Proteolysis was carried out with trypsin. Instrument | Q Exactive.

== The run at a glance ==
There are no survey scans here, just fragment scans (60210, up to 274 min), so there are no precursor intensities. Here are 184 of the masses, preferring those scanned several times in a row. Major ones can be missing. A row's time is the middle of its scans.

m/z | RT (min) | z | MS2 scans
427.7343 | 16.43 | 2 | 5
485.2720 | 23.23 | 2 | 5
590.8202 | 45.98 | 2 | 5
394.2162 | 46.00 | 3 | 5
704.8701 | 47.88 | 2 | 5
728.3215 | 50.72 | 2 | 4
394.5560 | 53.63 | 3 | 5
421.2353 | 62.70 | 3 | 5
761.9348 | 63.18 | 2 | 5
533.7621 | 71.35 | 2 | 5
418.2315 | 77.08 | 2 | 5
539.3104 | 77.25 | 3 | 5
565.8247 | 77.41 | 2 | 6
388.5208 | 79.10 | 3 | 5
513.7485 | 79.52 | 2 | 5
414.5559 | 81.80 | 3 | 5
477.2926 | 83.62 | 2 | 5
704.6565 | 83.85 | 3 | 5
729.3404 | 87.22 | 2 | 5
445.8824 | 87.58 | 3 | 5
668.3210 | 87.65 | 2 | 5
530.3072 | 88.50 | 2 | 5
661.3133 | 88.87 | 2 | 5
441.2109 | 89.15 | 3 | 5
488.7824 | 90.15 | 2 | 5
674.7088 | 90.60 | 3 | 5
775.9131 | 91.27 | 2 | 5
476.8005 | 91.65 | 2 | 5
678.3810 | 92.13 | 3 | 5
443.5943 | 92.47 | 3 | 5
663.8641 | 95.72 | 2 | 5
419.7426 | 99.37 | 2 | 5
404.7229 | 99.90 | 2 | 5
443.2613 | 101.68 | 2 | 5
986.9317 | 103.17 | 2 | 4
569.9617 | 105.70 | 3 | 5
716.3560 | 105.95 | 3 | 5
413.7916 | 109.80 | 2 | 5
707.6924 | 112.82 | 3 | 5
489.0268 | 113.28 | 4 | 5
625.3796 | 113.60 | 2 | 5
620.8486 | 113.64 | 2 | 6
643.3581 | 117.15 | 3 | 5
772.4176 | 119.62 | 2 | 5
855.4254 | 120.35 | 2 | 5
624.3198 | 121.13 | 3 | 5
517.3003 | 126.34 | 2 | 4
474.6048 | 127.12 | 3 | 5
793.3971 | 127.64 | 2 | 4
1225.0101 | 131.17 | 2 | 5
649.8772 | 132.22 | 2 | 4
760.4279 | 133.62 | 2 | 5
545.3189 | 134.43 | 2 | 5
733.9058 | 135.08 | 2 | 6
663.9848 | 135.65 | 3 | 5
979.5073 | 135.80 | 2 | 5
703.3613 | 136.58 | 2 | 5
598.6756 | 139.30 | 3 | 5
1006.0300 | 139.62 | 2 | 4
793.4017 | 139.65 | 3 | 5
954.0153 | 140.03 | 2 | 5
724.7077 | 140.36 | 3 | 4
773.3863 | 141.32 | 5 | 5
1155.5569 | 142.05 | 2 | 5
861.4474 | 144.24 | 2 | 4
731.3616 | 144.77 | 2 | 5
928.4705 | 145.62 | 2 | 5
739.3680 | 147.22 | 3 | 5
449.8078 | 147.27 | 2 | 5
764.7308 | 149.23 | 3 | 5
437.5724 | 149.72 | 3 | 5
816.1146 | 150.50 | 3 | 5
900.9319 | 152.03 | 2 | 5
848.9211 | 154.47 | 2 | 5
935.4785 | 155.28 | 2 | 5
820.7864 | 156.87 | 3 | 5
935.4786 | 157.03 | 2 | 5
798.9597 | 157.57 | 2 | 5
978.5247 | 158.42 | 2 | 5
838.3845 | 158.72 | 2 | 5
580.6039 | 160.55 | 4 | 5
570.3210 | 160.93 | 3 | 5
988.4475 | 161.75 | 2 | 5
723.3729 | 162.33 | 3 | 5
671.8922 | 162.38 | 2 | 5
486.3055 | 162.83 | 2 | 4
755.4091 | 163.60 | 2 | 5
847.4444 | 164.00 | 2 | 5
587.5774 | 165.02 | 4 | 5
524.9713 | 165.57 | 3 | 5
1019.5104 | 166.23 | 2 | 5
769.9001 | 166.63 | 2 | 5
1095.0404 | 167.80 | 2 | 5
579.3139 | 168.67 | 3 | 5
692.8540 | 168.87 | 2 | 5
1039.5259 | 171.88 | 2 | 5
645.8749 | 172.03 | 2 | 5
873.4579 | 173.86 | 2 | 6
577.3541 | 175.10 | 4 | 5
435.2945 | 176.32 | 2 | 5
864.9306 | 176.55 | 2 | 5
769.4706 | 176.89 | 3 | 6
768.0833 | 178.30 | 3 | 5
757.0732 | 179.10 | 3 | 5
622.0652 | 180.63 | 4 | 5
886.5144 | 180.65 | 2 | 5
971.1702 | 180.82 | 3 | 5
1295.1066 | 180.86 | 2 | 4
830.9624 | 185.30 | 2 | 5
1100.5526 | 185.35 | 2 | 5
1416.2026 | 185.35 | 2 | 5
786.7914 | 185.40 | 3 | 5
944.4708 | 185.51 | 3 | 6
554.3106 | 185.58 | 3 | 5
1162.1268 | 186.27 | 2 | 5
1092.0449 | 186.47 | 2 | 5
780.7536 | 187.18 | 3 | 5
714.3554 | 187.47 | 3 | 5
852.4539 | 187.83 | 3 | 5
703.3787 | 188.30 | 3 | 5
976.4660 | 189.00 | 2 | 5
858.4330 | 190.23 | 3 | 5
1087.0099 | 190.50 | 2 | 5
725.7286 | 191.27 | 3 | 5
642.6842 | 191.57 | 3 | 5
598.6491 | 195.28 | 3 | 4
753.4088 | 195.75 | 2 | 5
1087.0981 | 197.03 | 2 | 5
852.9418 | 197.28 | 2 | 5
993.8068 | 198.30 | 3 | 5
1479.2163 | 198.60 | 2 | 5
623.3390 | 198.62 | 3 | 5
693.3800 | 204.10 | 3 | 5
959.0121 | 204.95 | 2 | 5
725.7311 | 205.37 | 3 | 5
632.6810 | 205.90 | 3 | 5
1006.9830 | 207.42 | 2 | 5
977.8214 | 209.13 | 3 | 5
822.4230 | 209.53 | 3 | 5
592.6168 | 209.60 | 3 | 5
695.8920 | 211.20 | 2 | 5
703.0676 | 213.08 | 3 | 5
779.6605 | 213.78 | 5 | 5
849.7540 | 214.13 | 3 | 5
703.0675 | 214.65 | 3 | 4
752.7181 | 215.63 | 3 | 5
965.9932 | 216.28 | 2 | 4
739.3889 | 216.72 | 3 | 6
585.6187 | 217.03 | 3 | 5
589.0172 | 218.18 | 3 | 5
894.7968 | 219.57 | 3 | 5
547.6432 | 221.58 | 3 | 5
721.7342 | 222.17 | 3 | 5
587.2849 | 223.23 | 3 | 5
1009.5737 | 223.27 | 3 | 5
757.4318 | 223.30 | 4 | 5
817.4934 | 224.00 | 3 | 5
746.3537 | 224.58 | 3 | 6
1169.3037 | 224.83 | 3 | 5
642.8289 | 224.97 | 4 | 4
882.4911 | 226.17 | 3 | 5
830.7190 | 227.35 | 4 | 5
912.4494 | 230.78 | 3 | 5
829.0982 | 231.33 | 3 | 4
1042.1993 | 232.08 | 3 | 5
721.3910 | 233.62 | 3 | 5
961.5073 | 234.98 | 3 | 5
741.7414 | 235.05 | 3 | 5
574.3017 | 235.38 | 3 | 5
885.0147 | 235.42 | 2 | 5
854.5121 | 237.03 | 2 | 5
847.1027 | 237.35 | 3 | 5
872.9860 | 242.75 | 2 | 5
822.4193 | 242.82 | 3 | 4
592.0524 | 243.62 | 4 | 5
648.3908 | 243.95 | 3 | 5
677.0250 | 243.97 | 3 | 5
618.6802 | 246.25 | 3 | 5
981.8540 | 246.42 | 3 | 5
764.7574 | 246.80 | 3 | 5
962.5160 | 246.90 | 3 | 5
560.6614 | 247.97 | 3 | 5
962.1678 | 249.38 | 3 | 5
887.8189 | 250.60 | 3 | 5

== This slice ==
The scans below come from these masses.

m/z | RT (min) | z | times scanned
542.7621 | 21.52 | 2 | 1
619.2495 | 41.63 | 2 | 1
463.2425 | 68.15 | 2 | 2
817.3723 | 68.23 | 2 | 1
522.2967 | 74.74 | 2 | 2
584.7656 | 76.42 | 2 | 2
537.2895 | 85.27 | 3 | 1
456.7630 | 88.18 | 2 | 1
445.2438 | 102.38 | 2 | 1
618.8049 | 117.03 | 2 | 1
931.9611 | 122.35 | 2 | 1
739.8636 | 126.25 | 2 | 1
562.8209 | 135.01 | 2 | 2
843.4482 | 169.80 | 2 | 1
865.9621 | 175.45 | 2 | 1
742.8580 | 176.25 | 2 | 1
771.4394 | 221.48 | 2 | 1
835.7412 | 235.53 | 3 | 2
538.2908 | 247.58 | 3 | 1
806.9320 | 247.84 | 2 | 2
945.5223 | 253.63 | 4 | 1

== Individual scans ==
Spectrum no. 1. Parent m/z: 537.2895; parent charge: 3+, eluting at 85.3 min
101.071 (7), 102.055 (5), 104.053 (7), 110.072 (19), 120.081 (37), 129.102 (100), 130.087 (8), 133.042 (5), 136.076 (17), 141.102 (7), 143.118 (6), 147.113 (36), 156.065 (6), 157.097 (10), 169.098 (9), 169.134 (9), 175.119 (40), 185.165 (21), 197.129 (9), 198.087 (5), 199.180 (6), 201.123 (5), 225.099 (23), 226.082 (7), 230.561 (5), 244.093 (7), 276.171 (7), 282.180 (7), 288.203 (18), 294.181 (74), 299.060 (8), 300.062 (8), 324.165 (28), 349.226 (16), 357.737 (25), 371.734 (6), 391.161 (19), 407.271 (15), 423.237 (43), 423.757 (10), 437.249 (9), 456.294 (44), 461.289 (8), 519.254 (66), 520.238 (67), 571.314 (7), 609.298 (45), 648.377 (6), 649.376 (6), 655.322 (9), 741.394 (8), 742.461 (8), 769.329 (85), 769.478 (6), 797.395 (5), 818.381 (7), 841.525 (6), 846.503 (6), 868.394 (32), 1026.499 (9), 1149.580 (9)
Ion assignments: y1 +R (175.119), y3 +TF (423.237), y5 +AD (609.298), y6 +C[Carbamidomethyl] (769.329), y7 +V (868.394), y10 +PAL (1149.580), y13 2+ +GFK (741.394), b4 (461.289), b7 +PAL (742.461), b7 2+ (371.734), b8 +V (841.525), b2-NH3 (169.098), internal-PAL (282.180), Imm-F (120.081), Imm-C(cam) (133.042)
Match: KGFKPALVC[Carbamidomethyl]ADTFR
Estimated confidence: secure
Other possibilities: nothing close

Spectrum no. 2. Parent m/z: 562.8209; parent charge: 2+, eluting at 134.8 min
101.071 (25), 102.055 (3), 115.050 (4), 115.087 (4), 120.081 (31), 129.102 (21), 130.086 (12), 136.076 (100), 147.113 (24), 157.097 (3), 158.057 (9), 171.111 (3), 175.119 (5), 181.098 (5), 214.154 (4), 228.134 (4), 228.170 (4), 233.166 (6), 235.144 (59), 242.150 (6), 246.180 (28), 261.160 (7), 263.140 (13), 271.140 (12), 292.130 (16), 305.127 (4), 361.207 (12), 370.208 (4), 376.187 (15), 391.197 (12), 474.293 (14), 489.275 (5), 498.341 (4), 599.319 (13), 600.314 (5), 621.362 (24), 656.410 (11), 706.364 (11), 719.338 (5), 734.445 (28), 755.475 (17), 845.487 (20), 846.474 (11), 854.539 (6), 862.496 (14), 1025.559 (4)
Ion assignments: y1 +K (147.113), y2 +V (246.180), y3 +D (361.207), y4 +L (474.293), y5 +F (621.362), y6 +L (734.445), y7 +Q (862.496), y8 +Y (1025.559), b2 +VY (263.140), b3 +Q (391.197), y1-H2O (129.102), y1-NH3 (130.086), y2-H2O (228.170), y7-NH3 (845.487), a2 (235.144), internal-QL-CO (214.154), internal-LF-CO (233.166), internal-QL (242.150), internal-LF (261.160), internal-YQ (292.130), internal-FLD (376.187), Imm-Q (101.071), Imm-F (120.081), Imm-Y (136.076)
Match: VYQLFLDVK
Estimated confidence: secure
Other possibilities: nothing close

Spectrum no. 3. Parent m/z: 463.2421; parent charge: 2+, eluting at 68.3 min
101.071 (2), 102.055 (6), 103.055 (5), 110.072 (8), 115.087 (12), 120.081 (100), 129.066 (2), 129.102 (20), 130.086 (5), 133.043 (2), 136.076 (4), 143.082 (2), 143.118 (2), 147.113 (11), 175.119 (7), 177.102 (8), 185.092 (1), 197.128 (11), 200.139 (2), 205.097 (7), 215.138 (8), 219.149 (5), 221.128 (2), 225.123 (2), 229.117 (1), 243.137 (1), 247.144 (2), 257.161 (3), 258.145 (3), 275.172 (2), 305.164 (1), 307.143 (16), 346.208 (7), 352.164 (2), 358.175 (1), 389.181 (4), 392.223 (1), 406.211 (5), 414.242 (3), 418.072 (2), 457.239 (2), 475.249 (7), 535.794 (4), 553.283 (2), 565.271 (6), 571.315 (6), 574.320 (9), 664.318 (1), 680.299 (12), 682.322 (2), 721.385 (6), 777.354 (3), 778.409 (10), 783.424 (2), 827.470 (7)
Ion assignments: y1 +K (147.113), y2 +Q (275.172), y3 +A (346.208), y4 +E (475.249), y5 +V (574.320), y6 +F (721.385), y7 +G (778.409), b2 +FG (205.097), b3 +F (352.164), y1-H2O (129.102), y1-NH3 (130.086), y2-H2O (257.161), y2-NH3 (258.145), y4-H2O (457.239), a2 (177.102), internal-FV-CO (219.149), internal-VE (229.117), internal-FV (247.144), Imm-Q (101.071), Imm-E (102.055), Imm-F (120.081)
Match: FGFVEAQK
Estimated confidence: secure
Other possibilities: nothing close

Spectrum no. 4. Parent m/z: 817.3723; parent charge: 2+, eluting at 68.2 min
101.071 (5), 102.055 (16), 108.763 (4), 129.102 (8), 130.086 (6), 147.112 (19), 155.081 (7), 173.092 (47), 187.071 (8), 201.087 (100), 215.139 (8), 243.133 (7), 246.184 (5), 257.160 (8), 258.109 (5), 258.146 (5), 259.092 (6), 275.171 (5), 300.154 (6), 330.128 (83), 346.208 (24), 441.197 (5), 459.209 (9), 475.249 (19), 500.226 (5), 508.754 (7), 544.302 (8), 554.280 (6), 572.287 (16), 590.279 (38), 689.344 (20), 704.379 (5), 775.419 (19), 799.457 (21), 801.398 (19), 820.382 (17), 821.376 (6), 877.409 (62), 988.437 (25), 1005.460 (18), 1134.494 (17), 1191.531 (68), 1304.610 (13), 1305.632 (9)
Ion assignments: y1 +K (147.112), y2 +Q (275.171), y3 +A (346.208), y4 +E (475.249), y5 +D (590.279), y6 +V (689.344), y7 +M (820.382), y8 +G (877.409), y9 +Q (1005.460), y10 +E (1134.494), y11 +G (1191.531), y12 +L (1304.610), b2 +AE (201.087), b3 +E (330.128), b5 +LG (500.226), y1-H2O (129.102), y1-NH3 (130.086), y2-H2O (257.160), y2-NH3 (258.146), y9-NH3 (988.437), a2 (173.092), internal-GE (187.071), internal-EL-CO (215.139), internal-EL (243.133), internal-EQ (258.109), internal-EE (259.092), internal-ELG (300.154), Imm-Q (101.071), Imm-E (102.055)
Match: AEELGEQGMVDEAQK
Estimated confidence: secure
Other possibilities: nothing close

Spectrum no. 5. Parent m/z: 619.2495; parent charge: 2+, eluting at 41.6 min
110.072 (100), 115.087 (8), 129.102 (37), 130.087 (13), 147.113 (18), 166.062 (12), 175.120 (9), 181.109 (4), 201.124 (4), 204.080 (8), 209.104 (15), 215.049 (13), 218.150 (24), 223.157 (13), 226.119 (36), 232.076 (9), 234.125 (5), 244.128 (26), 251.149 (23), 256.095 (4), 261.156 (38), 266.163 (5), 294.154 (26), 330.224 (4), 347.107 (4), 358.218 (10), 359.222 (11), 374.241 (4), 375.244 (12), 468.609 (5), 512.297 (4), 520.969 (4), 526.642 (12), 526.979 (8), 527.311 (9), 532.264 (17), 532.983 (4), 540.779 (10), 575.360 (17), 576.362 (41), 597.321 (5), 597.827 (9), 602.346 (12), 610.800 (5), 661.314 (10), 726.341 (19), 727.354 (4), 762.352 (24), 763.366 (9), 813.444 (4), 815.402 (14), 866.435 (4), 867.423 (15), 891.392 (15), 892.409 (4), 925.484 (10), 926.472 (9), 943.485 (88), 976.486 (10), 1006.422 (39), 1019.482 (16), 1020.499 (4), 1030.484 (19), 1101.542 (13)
Ion assignments: y1 +R (175.120), y4 +WNG (532.264), y5 +E (661.314), y6 +T (762.352), y7 +E (891.392), y8 +D (1006.422), b2 +AC[Carbamidomethyl] (232.076), b3 +D (347.107), a2 (204.080)
Match: AC[Carbamidomethyl]DETEWNGR
Estimated confidence: probable
Other possibilities: nothing close

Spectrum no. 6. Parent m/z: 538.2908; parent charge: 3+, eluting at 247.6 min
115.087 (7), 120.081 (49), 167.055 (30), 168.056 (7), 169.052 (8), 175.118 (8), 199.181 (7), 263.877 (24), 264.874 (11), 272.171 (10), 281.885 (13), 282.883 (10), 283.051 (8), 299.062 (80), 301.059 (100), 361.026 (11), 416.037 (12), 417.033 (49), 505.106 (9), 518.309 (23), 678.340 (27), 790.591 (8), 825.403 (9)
Ion assignments: y1 +R (175.118), y2 +P (272.171), y4 +FV (518.309), y5 +C[Carbamidomethyl] (678.340), y6 +F (825.403), a2 (199.181), Imm-F (120.081)
Match: LLDFVSLFC[Carbamidomethyl]FVPR
Estimated confidence: probable
Other possibilities: nothing close

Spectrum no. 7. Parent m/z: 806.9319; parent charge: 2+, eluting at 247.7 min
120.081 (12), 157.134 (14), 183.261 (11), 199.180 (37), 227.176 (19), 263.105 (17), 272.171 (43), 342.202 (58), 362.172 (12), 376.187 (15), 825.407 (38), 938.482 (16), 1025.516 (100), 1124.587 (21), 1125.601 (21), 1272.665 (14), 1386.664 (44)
Ion assignments: y2 +PR (272.171), y6 (825.407), y7 +L (938.482), y8 +S (1025.516), y9 +V (1124.587), y11 +DF (1386.664), b2 +LL (227.176), b3 +D (342.202), a2 (199.180), internal-DFV (362.172), internal-LDF (376.187), Imm-F (120.081)
Match: LLDFVSLFC[Carbamidomethyl]FVPR
Estimated confidence: secure
Other possibilities: nothing close

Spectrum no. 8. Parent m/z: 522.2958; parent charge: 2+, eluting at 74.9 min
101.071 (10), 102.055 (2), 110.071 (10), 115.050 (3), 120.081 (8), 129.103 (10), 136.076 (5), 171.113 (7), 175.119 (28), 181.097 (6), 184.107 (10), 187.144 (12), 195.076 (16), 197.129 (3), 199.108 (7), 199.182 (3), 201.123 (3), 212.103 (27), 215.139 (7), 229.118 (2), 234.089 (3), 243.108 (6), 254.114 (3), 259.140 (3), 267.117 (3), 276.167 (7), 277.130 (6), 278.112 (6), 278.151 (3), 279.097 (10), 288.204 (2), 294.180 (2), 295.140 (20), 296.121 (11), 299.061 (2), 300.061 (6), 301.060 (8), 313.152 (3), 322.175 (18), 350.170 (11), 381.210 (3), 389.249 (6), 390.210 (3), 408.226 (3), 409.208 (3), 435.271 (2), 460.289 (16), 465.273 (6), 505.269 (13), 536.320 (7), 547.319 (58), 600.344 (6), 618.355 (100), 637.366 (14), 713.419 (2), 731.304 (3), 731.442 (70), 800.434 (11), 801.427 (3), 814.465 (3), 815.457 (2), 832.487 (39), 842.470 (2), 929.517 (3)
Ion assignments: y1 +R (175.119), y2 +T (276.167), y3 +L (389.249), y4 +A (460.289), y5 +S (547.319), y6 +A (618.355), y7 +L (731.442), y8 +T (832.487), y9 2+ +P (465.273), b2 +NP (212.103), b3 +T (313.152), y2-NH3 (259.140), y6-H2O (600.344), y8-NH3 (815.457), b2-NH3 (195.076), b3-H2O (295.140), b3-NH3 (296.121), b4-H2O (408.226), b4-NH3 (409.208), a2 (184.107), internal-PT-CO (171.113), internal-PT-H2O (181.097), internal-TL-CO (187.144), internal-TL-H2O (197.129), internal-PT (199.108), internal-TL (215.139)
Match: NPTLASALTR
Estimated confidence: secure
Other possibilities: nothing close

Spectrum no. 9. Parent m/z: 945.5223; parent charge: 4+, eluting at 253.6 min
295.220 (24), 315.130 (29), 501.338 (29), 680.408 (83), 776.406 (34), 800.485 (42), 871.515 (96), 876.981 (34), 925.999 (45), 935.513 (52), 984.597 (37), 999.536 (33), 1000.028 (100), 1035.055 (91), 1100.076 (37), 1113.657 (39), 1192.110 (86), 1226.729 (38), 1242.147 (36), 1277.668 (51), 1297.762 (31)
Ion assignments: y5 (501.338), y8 +EAV (800.485), y9 +A (871.515), y10 +I (984.597), y11 +E (1113.657), y12 +I (1226.729), y13 +A (1297.762), b19 2+ (999.536), b20 2+ +A (1035.055), b23 2+ +QEG (1192.110), b17-NH3 2+ (876.981), b18-H2O 2+ (925.999), internal-QEG (315.130)
Match: LVLHENVTVTPHLGASTVEAQEGVAIEIAEAVIGALK
Estimated confidence: probable
Other possibilities: nothing close

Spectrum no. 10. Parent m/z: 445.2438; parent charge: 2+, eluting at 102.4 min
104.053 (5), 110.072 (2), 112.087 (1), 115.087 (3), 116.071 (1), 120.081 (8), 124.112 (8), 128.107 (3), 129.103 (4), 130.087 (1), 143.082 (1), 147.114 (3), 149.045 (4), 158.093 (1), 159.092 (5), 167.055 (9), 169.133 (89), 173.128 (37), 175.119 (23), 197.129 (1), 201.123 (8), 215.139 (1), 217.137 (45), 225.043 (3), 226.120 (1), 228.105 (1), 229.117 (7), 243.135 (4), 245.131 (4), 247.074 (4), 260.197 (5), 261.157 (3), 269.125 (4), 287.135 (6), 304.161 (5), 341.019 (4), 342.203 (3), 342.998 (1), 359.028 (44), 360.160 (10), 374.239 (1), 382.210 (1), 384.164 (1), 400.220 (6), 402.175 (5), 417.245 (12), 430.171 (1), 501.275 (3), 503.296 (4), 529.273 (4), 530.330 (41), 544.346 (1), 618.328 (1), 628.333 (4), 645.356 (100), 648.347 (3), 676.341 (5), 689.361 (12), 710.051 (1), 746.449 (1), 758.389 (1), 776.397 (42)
Ion assignments: y1 +R (175.119), y2 +E (304.161), y3 +L (417.245), y4 +L (530.330), y5 +D (645.356), y6 +M (776.397), b2 +LM (245.131), b3 +D (360.160), y1-NH3 (158.093), y2-NH3 (287.135), y3-NH3 (400.220), y5-NH3 (628.333), y6-H2O (758.389), a2 (217.137), internal-DL-CO (201.123), internal-LE-CO (215.139), internal-DL (229.117), internal-LE (243.135), internal-MD (247.074), internal-DLL (342.203), Imm-M (104.053), Imm-R-NH3 (112.087)
Match: LMDLLER
Estimated confidence: secure
Other possibilities: nothing close

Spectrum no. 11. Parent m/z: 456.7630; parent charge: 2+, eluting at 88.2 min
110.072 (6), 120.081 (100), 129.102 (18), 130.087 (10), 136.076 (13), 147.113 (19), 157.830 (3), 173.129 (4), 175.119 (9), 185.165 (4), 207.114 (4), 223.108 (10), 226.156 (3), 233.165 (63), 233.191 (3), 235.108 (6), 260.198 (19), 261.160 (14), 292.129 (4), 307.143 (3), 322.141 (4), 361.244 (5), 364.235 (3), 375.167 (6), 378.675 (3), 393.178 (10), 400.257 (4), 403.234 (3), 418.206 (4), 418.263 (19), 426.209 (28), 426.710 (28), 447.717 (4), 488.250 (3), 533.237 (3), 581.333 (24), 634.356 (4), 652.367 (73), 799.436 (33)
Ion assignments: y1 +K (147.113), y2 +L (260.198), y3 +T (361.244), y4 +G (418.263), y5 +Y (581.333), y6 +A (652.367), y7 +F (799.436), b2 +LF (261.160), y1-H2O (129.102), y1-NH3 (130.087), y4-H2O (400.257), y6-H2O (634.356), a2 (233.165), internal-AY-CO (207.114), internal-AY (235.108), internal-AYG (292.129), internal-YGT (322.141), internal-AYGT (393.178), Imm-F (120.081), Imm-Y (136.076)
Match: LFAYGTLK
Estimated confidence: secure
Other possibilities: nothing close

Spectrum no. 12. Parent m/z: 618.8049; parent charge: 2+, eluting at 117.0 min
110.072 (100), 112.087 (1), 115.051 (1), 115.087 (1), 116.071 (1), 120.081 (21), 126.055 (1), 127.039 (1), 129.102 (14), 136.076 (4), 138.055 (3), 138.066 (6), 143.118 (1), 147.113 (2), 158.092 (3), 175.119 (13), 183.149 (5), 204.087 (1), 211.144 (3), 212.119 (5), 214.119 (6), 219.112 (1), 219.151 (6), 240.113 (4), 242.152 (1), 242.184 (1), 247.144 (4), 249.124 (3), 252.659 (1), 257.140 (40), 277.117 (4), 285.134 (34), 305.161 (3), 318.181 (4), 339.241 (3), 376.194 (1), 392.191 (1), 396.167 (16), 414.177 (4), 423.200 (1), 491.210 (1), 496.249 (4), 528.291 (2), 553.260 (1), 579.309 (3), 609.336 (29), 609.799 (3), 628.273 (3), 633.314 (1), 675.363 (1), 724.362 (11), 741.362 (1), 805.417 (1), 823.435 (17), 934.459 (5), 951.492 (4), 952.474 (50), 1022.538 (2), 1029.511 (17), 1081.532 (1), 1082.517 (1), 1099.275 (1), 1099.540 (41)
Ion assignments: y1 +R (175.119), y4 +SSF (496.249), y5 +L (609.336), y6 +D (724.362), y7 +V (823.435), y8 +E (952.474), y9 +F (1099.540), b2 +HF (285.134), b3 +E (414.177), b5 +VD (628.273), b6 +L (741.362), y1-NH3 (158.092), y2-NH3 (305.161), y3-NH3 (392.191), y7-H2O (805.417), y8-H2O (934.459), y9-H2O (1081.532), y9-NH3 (1082.517), b3-H2O (396.167), a2 (257.140), precursor-H2O 2+ (609.799), internal-FE-CO (249.124), internal-FE (277.117), internal-FEVD (491.210), Imm-H (110.072), Imm-R-NH3 (112.087), Imm-F (120.081)
Match: HFEVDLSSFR
Estimated confidence: secure
Other possibilities: nothing close

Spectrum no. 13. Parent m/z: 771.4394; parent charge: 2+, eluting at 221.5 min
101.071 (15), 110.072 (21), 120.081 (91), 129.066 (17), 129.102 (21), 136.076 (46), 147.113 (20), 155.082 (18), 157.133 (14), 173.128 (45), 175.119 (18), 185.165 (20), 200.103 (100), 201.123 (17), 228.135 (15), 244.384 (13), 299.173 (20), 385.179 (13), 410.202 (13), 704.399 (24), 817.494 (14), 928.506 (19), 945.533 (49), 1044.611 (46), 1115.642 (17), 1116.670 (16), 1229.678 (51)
Ion assignments: y1 +K (147.113), y6 (704.399), y7 +I (817.494), y8 +Q (945.533), y9 +V (1044.611), y10 +A (1115.642), y11 +N (1229.678), b2 +GA (129.066), b3 +A (200.103), y1-H2O (129.102), y8-NH3 (928.506), b5-NH3 (410.202), a2 (101.071), internal-LN (228.135), internal-ALN (299.173)
Match: GAALNAVQIAEMLLK
Estimated confidence: secure
Other possibilities: nothing close

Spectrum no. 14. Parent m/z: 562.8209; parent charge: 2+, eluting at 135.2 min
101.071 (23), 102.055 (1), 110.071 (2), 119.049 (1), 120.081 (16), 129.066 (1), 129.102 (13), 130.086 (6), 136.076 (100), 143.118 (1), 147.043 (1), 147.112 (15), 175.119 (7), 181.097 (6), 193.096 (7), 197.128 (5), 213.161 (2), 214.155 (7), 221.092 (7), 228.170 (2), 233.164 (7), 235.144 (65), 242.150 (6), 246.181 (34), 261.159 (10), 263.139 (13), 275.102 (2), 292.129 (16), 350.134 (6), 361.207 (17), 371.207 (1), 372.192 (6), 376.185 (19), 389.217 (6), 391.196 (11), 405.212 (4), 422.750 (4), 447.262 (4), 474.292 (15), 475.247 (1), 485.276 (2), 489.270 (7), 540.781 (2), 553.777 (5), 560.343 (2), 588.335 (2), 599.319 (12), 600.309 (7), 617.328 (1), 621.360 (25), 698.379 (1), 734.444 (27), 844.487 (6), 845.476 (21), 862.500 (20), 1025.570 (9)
Same precursor as scan 2 and at about the same time. The peaks in common include that scan's y1, y2, y3, y4, y5, y6, y7 and y8.
Ion assignments: y1 +K (147.112), y2 +V (246.181), y3 +D (361.207), y4 +L (474.292), y5 +F (621.360), y6 +L (734.444), y7 +Q (862.500), y8 +Y (1025.570), b2 +VY (263.139), b3 +Q (391.196), y1-H2O (129.102), y1-NH3 (130.086), y2-H2O (228.170), y7-H2O (844.487), y7-NH3 (845.476), y7-H2O 2+ (422.750), a2 (235.144), internal-QL-CO (214.155), internal-LF-CO (233.164), internal-QL (242.150), internal-LF (261.159), internal-YQ (292.129), internal-FLD (376.185), internal-QLF (389.217), internal-YQL (405.212), internal-LFLD (489.270), Imm-Q (101.071), Imm-F (120.081), Imm-Y (136.076)
Match: VYQLFLDVK
Estimated confidence: secure
Other possibilities: nothing close

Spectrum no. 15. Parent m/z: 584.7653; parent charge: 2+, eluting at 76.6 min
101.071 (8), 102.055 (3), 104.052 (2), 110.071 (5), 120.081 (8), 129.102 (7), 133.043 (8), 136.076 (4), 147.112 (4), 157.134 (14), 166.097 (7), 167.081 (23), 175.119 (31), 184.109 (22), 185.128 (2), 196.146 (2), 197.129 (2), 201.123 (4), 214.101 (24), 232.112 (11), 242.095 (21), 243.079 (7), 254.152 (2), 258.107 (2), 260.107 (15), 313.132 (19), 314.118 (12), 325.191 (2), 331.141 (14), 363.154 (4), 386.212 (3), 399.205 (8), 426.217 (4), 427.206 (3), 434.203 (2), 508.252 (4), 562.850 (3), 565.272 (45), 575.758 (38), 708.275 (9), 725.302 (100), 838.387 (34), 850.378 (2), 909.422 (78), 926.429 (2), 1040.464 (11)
Ion assignments: y1 +R (175.119), y4 +GFE (508.252), y5 +G (565.272), y6 +C[Carbamidomethyl] (725.302), y6 2+ (363.154), y7 +I (838.387), y8 +A (909.422), y9 +M (1040.464), b2 +QM (260.107), b3 +A (331.141), y3-NH3 (434.203), y6-NH3 (708.275), b2-H2O (242.095), b2-NH3 (243.079), b3-H2O (313.132), b3-NH3 (314.118), b4-H2O (426.217), b4-NH3 (427.206), a1 (101.071), a2 (232.112), precursor-H2O 2+ (575.758), internal-AI-CO (157.134), internal-AI (185.128), Imm-E (102.055), Imm-M (104.052), Imm-F (120.081), Imm-C(cam) (133.043)
Match: QMAIC[Carbamidomethyl]GGFER
Estimated confidence: secure
Other possibilities: nothing close

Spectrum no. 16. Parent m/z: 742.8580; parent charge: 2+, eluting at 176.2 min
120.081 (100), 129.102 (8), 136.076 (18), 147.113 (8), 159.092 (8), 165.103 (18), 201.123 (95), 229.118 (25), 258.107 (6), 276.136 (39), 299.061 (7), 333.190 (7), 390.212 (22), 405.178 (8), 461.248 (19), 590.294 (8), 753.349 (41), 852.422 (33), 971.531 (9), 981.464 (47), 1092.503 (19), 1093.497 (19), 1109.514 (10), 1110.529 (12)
Ion assignments: y1 +K (147.113), y2 +W (333.190), y3 +G (390.212), y4 +A (461.248), y5 +E (590.294), y6 +Y (753.349), y7 +V (852.422), y8 +E (981.464), y9 +Q (1109.514), b2 +DI (229.118), y1-H2O (129.102), y9-NH3 (1092.503), a2 (201.123), internal-QE (258.107), internal-FQE (405.178), Imm-F (120.081), Imm-Y (136.076), Imm-W (159.092), y9-NH3 iso1 (1093.497)
Match: DIFQEVYEAGWK
Estimated confidence: secure
Other possibilities: nothing close

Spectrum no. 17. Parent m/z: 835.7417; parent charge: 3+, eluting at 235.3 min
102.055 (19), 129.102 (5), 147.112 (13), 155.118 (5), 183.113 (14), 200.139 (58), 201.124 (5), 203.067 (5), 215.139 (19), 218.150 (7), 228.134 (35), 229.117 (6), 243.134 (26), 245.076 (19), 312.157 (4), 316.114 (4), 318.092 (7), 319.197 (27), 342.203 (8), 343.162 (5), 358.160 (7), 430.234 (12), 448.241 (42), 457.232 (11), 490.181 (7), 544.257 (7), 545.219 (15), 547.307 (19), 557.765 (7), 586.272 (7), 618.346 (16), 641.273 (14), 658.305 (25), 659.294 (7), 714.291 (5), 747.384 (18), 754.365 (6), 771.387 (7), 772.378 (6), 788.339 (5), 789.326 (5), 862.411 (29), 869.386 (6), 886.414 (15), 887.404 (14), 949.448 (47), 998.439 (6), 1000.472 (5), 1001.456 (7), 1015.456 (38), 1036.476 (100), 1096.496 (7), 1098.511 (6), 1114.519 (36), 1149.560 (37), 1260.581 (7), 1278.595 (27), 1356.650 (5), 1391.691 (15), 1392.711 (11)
Ion assignments: y1 +K (147.112), y2 +A (218.150), y3 +T (319.197), y4 +E (448.241), y5 +V (547.307), y6 +A (618.346), y7 +E (747.384), y8 +D (862.411), y9 +S (949.448), y10 +S (1036.476), y11 +I (1149.560), y12 +E (1278.595), y13 +I (1391.691), b2 +NL (228.134), b3 +D (343.162), b6 +SEV (658.305), b7 +L (771.387), b8 +D (886.414), b9 +E (1015.456), b10 +V (1114.519), b12 +IE (1356.650), y1-H2O (129.102), y2-NH3 (201.124), y4-H2O (430.234), y12-H2O (1260.581), b6-NH3 (641.273), b7-NH3 (754.365), b8-NH3 (869.386), b9-NH3 (998.439), a2 (200.139), internal-DS (203.067), internal-IE-CO (215.139), internal-LD (229.117), internal-IE (243.134), internal-DE (245.076), internal-DEA (316.114), internal-EVL (342.203), internal-LDE (358.160), internal-EVLD (457.232), Imm-E (102.055)
Match: NLDSEVLDEVIEISSDEAVETAK
Estimated confidence: secure
Other possibilities: nothing close

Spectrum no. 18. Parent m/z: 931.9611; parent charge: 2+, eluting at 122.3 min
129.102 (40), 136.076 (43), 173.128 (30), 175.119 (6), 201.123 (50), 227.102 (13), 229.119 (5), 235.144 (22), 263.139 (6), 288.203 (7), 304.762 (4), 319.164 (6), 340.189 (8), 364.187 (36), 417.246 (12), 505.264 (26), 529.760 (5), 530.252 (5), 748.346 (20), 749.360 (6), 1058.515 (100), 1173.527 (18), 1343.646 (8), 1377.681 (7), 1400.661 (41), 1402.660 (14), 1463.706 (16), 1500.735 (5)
Ion assignments: y1 +R (175.119), y2 +L (288.203), y3 +E (417.246), y6 +SED (748.346), y9 +PNV (1058.515), y9 2+ (529.760), y10 +D (1173.527), y12 +GL (1343.646), y13 +G (1400.661), b2 +TV (201.123), b3 +Y (364.187), a2 (173.128), internal-LD (229.119), internal-VY-CO (235.144), internal-VY (263.139), Imm-Y (136.076)
Match: TVYVGGLDPNVSEDELR
Estimated confidence: secure
Other possibilities: nothing close

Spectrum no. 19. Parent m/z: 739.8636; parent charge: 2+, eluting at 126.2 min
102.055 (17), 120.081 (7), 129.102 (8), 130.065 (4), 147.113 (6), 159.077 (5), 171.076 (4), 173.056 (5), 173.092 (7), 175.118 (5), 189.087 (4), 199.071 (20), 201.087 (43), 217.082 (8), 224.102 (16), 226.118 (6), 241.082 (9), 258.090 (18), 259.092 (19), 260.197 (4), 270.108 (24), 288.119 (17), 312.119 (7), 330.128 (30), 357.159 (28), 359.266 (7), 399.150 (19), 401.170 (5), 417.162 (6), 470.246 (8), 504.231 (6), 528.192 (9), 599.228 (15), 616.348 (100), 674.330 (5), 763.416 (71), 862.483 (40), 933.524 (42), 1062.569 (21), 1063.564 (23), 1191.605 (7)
Ion assignments: y1 +K (147.113), y2 +L (260.197), y3 +V (359.266), y5 +PC[Carbamidomethyl] (616.348), y6 +F (763.416), y7 +V (862.483), y8 +A (933.524), y9 +E (1062.569), y10 +E (1191.605), b2 +ES (217.082), b3 +A (288.119), b4 +E (417.162), y1-H2O (129.102), b2-H2O (199.071), b3-H2O (270.108), b4-H2O (399.150), b5-H2O (528.192), b6-H2O (599.228), a1 (102.055), a2 (189.087), internal-SA (159.077), internal-AE-CO (173.092), internal-AE (201.087), internal-EE-H2O (241.082), internal-PC[Carbamidomethyl] (258.090), internal-EE (259.092), internal-AEE-H2O (312.119), internal-AEE (330.128), internal-PC[Carbamidomethyl]V (357.159), internal-AEEA (401.170), internal-PC[Carbamidomethyl]VL (470.246), internal-VFPC[Carbamidomethyl] (504.231), Imm-F (120.081), y9 iso1 (1063.564)
Match: ESAEEAVFPC[Carbamidomethyl]VLK
Estimated confidence: secure
Other possibilities: nothing close

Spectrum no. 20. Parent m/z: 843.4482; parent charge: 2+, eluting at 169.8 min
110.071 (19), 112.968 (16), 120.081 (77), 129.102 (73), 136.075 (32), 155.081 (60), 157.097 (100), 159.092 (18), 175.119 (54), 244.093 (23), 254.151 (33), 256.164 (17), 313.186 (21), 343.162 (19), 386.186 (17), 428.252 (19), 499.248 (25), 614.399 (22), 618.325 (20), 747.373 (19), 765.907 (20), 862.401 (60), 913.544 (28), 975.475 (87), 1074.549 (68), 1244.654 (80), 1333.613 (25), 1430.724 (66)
Ion assignments: y1 +R (175.119), y4 +WKE (618.325), y5 +E (747.373), y6 +D (862.401), y7 +I (975.475), y8 +V (1074.549), y10 +GL (1244.654), y12 +GE (1430.724), b1 +[Carbamyl]-I (157.097), b2 +V (256.164), b3 +G (313.186), b5 +EG (499.248), a1 (129.102), internal-GEG (244.093), internal-VGEG (343.162), Imm-W (159.092)
Match: [Carbamyl]-IVGEGLVIDEWKER
Estimated confidence: probable
Other possibilities: nothing close

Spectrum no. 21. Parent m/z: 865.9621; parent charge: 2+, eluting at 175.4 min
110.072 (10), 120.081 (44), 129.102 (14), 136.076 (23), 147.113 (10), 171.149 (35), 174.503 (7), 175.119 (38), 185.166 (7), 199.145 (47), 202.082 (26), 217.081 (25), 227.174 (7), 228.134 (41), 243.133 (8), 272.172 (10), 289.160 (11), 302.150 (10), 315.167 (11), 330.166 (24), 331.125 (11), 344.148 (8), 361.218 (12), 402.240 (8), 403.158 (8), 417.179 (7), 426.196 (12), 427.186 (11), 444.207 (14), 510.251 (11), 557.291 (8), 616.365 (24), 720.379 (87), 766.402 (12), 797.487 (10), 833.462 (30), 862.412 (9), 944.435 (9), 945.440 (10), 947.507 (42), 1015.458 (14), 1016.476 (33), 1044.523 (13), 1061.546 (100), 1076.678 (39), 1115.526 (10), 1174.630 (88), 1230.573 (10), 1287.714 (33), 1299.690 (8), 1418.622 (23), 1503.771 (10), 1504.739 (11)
Ion assignments: y1 +R (175.119), y2 +N (289.160), y3 +I (402.240), y6 +GNF (720.379), y7 +L (833.462), y8 +N (947.507), y9 +N (1061.546), y10 +L (1174.630), y11 +L (1287.714), y13 +SE (1503.771), b2 +LN (228.134), b3 +S (315.167), b4 +E (444.207), b5 +L (557.291), y9-NH3 (1044.523), b4-H2O (426.196), b4-NH3 (427.186), b7-H2O (766.402), internal-NS (202.082), internal-SE (217.081), internal-LL (227.174), internal-EL (243.133), internal-SEL (330.166), internal-NSE (331.125), Imm-F (120.081)
Match: LNSELLNNLGNFINR
Estimated confidence: secure
Other possibilities: nothing close

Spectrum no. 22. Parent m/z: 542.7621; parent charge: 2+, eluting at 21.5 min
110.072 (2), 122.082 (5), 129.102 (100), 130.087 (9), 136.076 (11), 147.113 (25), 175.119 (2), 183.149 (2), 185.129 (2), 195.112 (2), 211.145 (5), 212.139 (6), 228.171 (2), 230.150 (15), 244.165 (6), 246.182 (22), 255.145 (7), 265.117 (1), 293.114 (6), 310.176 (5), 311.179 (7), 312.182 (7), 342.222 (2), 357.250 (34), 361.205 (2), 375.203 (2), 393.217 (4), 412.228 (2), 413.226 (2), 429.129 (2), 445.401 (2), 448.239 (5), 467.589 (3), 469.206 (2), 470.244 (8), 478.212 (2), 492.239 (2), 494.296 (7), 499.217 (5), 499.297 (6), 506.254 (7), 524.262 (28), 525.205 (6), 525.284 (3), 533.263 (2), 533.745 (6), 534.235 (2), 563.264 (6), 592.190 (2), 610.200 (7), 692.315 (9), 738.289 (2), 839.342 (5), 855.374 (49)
Ion assignments: y1 +K (147.113), y2 +V (246.182), y3 +D (361.205), y4 +S (448.239), y5 +D (563.264), y6 +E (692.315), y7 +Y (855.374), y8 2+ +K (492.239), b2 +TK (230.150), b3 +Y (393.217), b7 (839.342), y1-H2O (129.102), y1-NH3 (130.087), y2-H2O (228.171), b2-H2O (212.139), b3-H2O (375.203), Imm-Y (136.076)
Match: TKYEDSDVK
Estimated confidence: secure
Other possibilities: nothing close

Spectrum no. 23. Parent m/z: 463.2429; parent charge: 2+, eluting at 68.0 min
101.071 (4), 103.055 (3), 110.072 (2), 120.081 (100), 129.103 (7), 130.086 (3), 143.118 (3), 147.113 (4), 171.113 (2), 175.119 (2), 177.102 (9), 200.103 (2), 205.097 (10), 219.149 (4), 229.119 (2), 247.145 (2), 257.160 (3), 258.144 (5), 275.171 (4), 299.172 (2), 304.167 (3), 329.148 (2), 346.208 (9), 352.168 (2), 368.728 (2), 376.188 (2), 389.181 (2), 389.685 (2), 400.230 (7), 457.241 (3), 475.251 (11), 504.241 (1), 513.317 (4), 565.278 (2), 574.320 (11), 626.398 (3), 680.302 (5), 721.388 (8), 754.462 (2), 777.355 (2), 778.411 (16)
The same precursor as scan 3 and at about the same time. Recurring here: scan 3's b3, y1, y2, y3, y4, y5, y6 and y7.
Ion assignments: y1 +K (147.113), y2 +Q (275.171), y3 +A (346.208), y4 +E (475.251), y5 +V (574.320), y6 +F (721.388), y7 +G (778.411), b2 +FG (205.097), b3 +F (352.168), y1-H2O (129.103), y1-NH3 (130.086), y2-H2O (257.160), y2-NH3 (258.144), y4-H2O (457.241), a2 (177.102), internal-AQ (200.103), internal-FV-CO (219.149), internal-VE (229.119), internal-FV (247.145), internal-GFV (304.167), internal-EAQ (329.148), internal-FVE (376.188), Imm-Q (101.071), Imm-F (120.081)
Match: FGFVEAQK
Estimated confidence: secure
Other possibilities: nothing close

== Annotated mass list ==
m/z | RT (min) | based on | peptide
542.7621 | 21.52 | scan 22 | TKYEDSDVK
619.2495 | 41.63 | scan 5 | AC[Carbamidomethyl]DETEWNGR
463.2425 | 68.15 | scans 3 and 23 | FGFVEAQK
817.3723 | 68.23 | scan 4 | AEELGEQGMVDEAQK
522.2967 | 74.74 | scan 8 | NPTLASALTR
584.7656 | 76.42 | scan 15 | QMAIC[Carbamidomethyl]GGFER
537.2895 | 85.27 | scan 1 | KGFKPALVC[Carbamidomethyl]ADTFR
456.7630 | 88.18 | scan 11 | LFAYGTLK
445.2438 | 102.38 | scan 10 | LMDLLER
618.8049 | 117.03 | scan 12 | HFEVDLSSFR
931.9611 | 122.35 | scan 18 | TVYVGGLDPNVSEDELR
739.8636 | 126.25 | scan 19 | ESAEEAVFPC[Carbamidomethyl]VLK
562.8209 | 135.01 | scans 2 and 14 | VYQLFLDVK
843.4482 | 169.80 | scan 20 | [Carbamyl]-IVGEGLVIDEWKER
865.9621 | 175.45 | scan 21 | LNSELLNNLGNFINR
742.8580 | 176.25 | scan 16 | DIFQEVYEAGWK
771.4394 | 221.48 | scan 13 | GAALNAVQIAEMLLK
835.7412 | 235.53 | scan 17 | NLDSEVLDEVIEISSDEAVETAK
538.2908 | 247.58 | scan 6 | LLDFVSLFC[Carbamidomethyl]FVPR
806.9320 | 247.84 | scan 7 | LLDFVSLFC[Carbamidomethyl]FVPR
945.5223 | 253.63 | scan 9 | LVLHENVTVTPHLGASTVEAQEGVAIEIAEAVIGALK